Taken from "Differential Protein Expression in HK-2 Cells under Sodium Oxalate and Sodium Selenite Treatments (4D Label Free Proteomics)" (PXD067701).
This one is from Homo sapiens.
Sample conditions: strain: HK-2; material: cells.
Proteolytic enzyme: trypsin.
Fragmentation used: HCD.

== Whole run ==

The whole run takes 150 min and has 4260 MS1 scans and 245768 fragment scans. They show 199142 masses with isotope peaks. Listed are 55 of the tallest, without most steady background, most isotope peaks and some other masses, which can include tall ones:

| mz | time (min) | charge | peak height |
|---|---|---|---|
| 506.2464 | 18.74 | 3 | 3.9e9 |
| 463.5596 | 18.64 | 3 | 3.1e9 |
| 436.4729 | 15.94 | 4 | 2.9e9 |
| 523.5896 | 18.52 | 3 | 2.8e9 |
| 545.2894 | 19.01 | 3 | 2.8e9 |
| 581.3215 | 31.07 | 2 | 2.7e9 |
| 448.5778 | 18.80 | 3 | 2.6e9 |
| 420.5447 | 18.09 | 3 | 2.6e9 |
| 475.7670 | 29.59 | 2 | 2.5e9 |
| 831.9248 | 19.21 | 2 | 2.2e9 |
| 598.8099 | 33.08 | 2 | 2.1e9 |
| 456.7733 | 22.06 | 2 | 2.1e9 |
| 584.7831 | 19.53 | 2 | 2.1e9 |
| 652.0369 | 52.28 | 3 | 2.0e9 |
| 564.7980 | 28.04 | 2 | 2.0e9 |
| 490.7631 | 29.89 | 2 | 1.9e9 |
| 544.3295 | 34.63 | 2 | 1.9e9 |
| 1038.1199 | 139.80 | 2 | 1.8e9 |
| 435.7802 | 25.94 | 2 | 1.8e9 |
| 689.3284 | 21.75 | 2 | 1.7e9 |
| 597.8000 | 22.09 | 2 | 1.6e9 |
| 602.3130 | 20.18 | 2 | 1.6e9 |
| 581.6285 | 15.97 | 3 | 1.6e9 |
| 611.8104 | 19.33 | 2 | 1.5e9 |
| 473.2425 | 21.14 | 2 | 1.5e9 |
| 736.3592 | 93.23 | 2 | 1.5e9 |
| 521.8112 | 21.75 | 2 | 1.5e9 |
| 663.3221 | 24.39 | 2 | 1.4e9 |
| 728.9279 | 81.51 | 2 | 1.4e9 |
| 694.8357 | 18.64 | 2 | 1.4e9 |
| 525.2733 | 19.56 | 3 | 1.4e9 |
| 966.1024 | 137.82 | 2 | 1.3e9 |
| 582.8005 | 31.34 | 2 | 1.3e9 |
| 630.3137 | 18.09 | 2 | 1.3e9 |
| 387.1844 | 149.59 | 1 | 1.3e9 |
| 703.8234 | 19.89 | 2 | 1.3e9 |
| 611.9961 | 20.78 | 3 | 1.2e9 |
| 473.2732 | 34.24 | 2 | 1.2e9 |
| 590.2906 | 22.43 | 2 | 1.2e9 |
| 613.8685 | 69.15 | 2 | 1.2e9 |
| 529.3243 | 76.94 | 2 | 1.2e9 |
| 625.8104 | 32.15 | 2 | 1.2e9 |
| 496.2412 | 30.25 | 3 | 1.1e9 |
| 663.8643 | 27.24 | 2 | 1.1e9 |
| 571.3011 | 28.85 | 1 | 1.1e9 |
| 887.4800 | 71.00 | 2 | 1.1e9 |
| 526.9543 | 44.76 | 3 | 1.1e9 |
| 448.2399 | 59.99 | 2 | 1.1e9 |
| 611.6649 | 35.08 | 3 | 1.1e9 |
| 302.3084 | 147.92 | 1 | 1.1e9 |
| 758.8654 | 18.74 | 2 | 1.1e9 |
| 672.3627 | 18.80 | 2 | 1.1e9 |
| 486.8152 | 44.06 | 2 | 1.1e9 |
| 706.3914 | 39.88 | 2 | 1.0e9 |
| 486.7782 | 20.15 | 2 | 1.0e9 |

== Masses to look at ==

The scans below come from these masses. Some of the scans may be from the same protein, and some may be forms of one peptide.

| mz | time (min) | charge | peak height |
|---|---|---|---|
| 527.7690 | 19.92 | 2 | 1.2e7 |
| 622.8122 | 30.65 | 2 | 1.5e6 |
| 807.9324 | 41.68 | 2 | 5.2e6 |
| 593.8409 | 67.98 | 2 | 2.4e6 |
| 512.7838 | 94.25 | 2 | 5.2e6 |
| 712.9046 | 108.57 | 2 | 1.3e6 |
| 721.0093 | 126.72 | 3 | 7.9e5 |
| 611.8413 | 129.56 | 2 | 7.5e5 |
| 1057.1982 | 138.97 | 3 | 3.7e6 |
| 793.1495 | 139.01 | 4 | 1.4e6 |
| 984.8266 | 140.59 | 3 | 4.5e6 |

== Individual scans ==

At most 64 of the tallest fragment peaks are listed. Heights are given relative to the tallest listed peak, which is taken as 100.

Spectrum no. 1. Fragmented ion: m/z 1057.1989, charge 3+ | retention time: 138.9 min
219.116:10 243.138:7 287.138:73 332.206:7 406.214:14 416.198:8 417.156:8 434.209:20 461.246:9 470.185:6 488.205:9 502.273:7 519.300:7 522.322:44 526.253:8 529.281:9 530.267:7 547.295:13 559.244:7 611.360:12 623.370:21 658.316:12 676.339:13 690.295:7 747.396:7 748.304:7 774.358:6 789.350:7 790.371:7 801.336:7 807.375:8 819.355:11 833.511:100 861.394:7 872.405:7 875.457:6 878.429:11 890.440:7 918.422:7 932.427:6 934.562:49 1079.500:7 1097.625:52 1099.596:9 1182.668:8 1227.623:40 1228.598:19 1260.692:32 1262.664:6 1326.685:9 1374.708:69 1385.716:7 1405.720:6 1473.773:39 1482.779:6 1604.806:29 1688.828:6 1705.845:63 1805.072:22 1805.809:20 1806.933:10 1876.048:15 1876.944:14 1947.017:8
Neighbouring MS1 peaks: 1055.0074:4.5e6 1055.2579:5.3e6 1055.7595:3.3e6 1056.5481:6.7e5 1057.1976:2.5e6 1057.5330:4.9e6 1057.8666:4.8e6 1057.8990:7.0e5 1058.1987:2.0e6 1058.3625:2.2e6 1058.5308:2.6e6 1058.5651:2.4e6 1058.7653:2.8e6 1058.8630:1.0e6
Shortlist:
1. SQAFLEMASEEAAVTMVNYYTPITPHLR (confident)
Assigned peaks:
int AF 219.116
int LE 243.138
b3 287.138
a4 406.214
b4-18 416.198
b4 434.209
int AFLE 461.246
a5 519.300
y4 522.322
b5-18 529.281
b5-17 530.267
b5 547.295
y5 623.370
b6 676.339
b7 807.375
y7 833.511
b8-17 861.394
b8 878.429
y8 934.562
y9 1097.625
y10 1260.692
y17 1947.017

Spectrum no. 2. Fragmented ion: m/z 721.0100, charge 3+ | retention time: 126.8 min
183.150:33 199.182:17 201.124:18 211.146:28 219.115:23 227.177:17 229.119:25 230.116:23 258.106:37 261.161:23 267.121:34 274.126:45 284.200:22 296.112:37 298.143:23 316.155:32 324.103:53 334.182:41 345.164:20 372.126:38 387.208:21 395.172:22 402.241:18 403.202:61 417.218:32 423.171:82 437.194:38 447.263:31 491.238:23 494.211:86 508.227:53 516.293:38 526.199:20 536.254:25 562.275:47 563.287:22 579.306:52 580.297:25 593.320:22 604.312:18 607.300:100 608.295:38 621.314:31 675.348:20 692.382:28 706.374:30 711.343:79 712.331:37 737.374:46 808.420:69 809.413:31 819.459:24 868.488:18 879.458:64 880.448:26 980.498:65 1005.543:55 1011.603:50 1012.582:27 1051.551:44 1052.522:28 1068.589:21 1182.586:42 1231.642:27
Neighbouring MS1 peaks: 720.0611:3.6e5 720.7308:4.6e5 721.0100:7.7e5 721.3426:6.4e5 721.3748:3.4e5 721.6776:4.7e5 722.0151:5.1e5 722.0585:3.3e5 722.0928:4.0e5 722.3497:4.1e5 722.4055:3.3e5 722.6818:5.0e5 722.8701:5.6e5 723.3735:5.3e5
Shortlist:
1. YMEFDLNNEGEIDLMSLK (tentative)
Assigned peaks:
a2 267.121
y6 706.374
y7 819.459
y9 1005.543

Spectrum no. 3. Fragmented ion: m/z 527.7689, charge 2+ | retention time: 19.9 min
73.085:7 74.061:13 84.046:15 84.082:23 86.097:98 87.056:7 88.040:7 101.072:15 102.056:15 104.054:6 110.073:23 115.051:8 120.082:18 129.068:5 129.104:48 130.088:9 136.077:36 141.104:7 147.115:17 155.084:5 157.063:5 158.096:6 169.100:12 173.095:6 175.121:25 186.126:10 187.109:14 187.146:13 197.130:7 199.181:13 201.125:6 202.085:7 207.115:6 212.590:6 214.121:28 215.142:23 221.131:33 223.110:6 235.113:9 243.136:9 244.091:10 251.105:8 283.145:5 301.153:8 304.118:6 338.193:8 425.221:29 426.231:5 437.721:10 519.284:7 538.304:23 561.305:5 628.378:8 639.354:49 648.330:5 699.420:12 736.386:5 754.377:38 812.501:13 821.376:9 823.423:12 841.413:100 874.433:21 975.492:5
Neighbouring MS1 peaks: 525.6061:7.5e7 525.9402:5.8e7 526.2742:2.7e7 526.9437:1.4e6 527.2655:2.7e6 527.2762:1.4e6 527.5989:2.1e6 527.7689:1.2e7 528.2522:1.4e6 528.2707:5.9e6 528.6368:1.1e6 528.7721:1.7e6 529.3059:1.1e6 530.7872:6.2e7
Shortlist:
1. GGVSDTISYR (confident)
Assigned peaks:
T immonium 74.061
L/I immonium 86.097
a2 87.056
D immonium 88.040
b2 115.051
Y immonium 136.077
y1-17 158.096
int VS-18 169.100
y1 175.121
a3 186.126
int VS 187.109
int TI-28 187.146
int TI-18 197.130
int IS 201.125
b3 214.121
int TI 215.142
int SY-28 223.110
int SY 251.105
b4-18 283.145
b4 301.153
int SDT 304.118
y3 425.221
y4 538.304
y5 639.354
y6 754.377
y7 841.413

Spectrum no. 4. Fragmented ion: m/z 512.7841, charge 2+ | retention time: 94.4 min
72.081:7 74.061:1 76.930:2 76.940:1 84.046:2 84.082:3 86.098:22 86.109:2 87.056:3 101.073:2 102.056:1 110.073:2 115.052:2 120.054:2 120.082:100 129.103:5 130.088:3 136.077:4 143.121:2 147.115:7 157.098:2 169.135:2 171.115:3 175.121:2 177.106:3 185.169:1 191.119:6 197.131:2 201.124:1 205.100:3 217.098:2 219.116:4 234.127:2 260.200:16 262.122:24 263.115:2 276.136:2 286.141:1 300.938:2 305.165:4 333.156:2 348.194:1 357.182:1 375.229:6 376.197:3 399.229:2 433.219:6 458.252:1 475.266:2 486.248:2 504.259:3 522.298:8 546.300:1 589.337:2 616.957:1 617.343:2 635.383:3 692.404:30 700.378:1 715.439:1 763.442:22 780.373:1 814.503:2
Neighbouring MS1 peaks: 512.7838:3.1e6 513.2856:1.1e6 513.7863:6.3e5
Shortlist:
1. GGFAGLFDLK (confident)
Assigned peaks:
K-17 immonium 84.082
L/I immonium 86.098
a2 87.056
b2 115.052
F immonium 120.082
y1-18 129.103
y1-17 130.088
int GL-28 143.121
y1 147.115
int GL 171.115
int GF-28 177.106
int FA-28 191.119
int GF 205.100
int FA 219.116
a3 234.127
y2 260.200
b3 262.122
int GFA 276.136
a4 305.165
b4 333.156
y3 375.229
y9-18(2+) 475.266
y4 522.298
y5 635.383
y6 692.404
y7 763.442

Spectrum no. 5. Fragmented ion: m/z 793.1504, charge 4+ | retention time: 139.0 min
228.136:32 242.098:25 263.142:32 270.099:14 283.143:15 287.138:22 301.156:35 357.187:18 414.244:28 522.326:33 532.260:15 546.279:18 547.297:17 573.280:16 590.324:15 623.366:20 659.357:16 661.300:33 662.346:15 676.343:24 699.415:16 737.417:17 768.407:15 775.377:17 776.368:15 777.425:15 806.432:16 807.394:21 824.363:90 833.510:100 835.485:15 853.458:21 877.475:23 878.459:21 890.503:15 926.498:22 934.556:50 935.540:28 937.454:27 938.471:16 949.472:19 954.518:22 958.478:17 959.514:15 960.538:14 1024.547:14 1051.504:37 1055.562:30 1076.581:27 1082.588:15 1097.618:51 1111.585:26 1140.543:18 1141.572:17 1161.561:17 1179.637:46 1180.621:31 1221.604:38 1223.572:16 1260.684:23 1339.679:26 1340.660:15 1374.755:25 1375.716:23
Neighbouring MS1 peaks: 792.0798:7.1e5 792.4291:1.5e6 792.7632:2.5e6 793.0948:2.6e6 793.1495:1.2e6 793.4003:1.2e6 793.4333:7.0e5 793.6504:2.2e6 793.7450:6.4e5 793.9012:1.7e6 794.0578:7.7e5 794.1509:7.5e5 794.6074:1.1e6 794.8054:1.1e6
The same neutral mass as scan 1, in a different charge state and at about the same time. Recurring here: scan 1's b5, b6, y4, y5, y7, y8, y9 and y10.
Shortlist:
1. SQAFLEMASEEAAVTMVNYYTPITPHLR (fairly confident)
Assigned peaks:
b3 287.138
y4 522.326
b5 547.297
y5 623.366
b6 676.343
y12(2+) 737.417
y7 833.510
y14(2+) 853.458
y8 934.556
y9 1097.618
y10 1260.684
y11 1374.755

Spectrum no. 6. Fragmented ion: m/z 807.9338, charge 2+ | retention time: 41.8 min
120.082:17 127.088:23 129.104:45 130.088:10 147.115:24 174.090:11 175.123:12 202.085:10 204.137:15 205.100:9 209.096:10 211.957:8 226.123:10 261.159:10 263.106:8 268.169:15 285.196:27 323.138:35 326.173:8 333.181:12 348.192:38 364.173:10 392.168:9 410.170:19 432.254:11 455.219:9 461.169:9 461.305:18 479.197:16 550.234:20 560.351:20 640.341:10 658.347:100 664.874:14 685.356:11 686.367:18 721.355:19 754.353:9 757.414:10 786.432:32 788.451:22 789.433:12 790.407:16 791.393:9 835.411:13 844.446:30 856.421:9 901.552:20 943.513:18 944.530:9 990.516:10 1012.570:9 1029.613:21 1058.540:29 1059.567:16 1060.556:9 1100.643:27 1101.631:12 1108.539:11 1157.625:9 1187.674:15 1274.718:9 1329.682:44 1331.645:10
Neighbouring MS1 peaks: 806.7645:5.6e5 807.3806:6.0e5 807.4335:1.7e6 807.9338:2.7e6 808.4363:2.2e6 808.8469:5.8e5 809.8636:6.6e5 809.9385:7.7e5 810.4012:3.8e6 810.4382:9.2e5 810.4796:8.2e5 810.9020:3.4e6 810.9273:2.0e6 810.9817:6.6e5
Shortlist:
1. EPNSSAQIDIVISNK (confident)
Assigned peaks:
y1-18 129.104
y1-17 130.088
y1 147.115
b2-18 209.096
y2 261.159
b3-18 323.138
y3 348.192
b4-18 410.170
y5 560.351
y13-17(2+) 686.367
y7 788.451
y8 901.552
y9-17 1012.570
y9 1029.613
y10 1100.643
y11 1187.674
y12 1274.718

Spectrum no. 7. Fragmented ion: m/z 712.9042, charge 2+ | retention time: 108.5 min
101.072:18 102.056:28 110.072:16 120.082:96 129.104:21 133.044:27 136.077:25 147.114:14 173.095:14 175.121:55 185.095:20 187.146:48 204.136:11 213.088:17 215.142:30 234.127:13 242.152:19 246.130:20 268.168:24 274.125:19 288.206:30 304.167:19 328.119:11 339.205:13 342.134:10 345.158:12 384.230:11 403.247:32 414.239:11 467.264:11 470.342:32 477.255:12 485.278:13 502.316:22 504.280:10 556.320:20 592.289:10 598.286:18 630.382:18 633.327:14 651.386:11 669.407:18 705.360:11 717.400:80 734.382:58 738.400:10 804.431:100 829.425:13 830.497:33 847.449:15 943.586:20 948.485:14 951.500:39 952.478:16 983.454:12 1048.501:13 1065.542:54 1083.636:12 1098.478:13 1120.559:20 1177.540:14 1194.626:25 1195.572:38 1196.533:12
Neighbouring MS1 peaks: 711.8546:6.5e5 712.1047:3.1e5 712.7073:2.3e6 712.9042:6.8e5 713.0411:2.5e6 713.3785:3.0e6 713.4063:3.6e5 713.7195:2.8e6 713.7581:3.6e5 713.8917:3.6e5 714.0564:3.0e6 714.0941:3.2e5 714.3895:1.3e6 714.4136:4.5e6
Shortlist:
1. SRLAGALC(cam)PQVPR (doubtful)
2. DPEC(cam)QVILPLLK (doubtful)
Assigned peaks for the leading candidate:
Q immonium 101.072
C(cam) immonium 133.044
y1 175.121
b5-18 467.264
b5 485.278
b6 556.320
b7-18 651.386
b7 669.407
b8 829.425

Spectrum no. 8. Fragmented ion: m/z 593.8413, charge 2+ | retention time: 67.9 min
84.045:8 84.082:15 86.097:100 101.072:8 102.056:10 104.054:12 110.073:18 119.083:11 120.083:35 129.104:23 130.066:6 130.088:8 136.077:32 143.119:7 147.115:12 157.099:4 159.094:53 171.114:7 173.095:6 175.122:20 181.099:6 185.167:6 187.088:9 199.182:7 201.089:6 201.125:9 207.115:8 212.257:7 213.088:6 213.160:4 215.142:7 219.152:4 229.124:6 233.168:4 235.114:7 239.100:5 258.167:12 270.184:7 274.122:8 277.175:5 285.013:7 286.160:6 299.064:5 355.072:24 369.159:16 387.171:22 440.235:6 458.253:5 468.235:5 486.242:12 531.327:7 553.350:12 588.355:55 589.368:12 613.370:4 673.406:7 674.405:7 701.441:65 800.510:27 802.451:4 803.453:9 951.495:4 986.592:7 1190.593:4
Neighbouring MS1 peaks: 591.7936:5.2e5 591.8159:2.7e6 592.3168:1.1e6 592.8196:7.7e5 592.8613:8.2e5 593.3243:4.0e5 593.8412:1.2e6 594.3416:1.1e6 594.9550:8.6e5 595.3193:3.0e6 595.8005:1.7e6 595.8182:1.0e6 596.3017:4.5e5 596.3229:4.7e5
Shortlist:
1. EAWVIGSVVAR (confident)
Assigned peaks:
E-18 immonium 84.045
L/I immonium 86.097
a1 102.056
int IG-28 143.119
W immonium 159.094
int IG 171.114
a2 173.095
y1 175.122
b2 201.089
int VIG 270.184
int WV 286.160
b3-18 369.159
b3 387.171
b4-18 468.235
b4 486.242
y5 531.327
y6 588.355
y7 701.441
y8 800.510
y9 986.592

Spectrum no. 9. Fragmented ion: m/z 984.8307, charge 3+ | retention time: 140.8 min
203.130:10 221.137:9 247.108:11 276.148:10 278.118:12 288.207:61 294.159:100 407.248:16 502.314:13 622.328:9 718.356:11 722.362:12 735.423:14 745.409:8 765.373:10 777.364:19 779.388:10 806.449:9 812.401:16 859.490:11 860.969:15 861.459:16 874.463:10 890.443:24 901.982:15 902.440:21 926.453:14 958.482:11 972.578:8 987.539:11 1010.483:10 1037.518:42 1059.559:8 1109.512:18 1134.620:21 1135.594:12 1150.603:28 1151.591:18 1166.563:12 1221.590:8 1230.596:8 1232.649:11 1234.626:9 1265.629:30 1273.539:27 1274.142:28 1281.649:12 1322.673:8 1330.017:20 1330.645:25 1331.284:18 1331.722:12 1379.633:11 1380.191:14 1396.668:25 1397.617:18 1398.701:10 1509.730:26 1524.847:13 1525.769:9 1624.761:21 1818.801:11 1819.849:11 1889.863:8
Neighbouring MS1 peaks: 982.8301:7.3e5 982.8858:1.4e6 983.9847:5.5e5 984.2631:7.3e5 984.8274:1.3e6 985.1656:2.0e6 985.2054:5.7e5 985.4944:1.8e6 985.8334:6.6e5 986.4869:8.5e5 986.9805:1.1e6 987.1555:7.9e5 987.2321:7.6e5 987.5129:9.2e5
Shortlist:
1. GHVISQIAQEAGHDLMDIFLC(cam)DVDIR (confident)
Assigned peaks:
b3-18 276.148
y2 288.207
b3 294.159
b4 407.248
b6 622.328
b14(2+) 722.362
b7 735.423
y6 777.364
b8 806.449
y7 890.443
b18(2+) 958.482
y8 1037.518
y19(2+) 1109.512
b11 1134.620
y9 1150.603
y21-17(2+) 1221.590
y10 1265.629
y11-17 1379.633
y11 1396.668
y12 1509.730
y13 1624.761
y16 1889.863

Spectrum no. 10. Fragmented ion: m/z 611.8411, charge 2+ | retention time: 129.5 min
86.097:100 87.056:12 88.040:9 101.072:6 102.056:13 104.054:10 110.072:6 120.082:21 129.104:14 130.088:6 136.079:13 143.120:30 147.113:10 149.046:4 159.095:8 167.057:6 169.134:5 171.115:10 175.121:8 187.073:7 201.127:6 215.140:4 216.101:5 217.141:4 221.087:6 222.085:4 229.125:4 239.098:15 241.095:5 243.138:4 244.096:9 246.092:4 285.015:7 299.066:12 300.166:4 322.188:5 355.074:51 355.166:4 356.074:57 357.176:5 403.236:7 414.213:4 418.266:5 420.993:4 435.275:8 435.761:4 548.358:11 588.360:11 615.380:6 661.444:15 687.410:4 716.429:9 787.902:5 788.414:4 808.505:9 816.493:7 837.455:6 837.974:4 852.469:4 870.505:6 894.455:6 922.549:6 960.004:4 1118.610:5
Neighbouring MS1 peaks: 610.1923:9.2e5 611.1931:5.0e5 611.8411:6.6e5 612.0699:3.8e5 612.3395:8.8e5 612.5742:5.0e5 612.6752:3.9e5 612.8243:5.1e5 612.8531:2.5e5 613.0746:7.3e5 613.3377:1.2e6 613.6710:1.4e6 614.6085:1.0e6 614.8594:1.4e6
Shortlist:
1. DANNFLILFR (confident)
Assigned peaks:
L/I immonium 86.097
N immonium 87.056
a1 88.040
F immonium 120.082
y1 175.121
b2 187.073
y2 322.188
y3 435.275
y4 548.358
y5 661.444
y6 808.505
y7 922.549

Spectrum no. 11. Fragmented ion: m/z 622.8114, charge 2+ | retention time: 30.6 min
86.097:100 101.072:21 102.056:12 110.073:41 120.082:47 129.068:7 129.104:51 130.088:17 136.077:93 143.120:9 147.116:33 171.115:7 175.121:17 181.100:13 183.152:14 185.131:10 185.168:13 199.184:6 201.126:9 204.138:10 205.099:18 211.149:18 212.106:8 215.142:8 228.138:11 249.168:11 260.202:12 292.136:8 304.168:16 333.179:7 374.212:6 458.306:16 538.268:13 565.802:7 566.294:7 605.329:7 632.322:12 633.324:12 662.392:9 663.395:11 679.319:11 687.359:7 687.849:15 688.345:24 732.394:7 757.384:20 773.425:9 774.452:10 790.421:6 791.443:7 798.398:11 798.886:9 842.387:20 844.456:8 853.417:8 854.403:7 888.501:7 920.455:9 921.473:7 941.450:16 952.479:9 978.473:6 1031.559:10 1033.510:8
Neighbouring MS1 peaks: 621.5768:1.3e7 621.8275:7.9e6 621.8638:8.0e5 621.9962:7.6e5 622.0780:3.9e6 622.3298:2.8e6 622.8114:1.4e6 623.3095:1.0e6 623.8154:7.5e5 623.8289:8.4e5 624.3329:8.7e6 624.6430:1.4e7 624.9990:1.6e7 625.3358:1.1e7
Shortlist:
1. FGVVYSC(cam)VEGK (confident)
Assigned peaks:
E immonium 102.056
F immonium 120.082
y1-18 129.104
y1-17 130.088
Y immonium 136.077
y1 147.116
y2 204.138
b2 205.099
b3 304.168
y3 333.179
b5 566.294
y6 679.319
y7 842.387
y8 941.450

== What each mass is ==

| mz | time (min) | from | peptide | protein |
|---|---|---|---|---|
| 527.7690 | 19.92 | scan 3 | GGVSDTISYR | AIF1L |
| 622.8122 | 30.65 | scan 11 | FGVVYSC(cam)VEGK | IMPA1 |
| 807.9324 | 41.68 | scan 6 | EPNSSAQIDIVISNK | GART |
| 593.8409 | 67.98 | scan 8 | EAWVIGSVVAR | GART |
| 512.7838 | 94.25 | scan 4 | GGFAGLFDLK | GART |
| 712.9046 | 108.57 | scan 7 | SRLAGALC(cam)PQVPR (only a guess) | - |
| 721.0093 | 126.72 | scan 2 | YMEFDLNNEGEIDLMSLK (uncertain) | AIF1L, if the peptide is right |
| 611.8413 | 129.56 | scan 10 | DANNFLILFR | CAMSAP2 |
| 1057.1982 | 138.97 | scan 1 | SQAFLEMASEEAAVTMVNYYTPITPHLR | PTBP3 |
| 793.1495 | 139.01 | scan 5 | SQAFLEMASEEAAVTMVNYYTPITPHLR | PTBP3 |
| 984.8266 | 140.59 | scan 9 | GHVISQIAQEAGHDLMDIFLC(cam)DVDIR | ERAL1 |

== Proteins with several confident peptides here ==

- Scans 4, 6 and 8: 3 peptides of Trifunctional purine biosynthetic protein adenosine-3 (GART, P22102). These scans cover residues 471-480, 759-769 and 830-844 of its 1010 residues.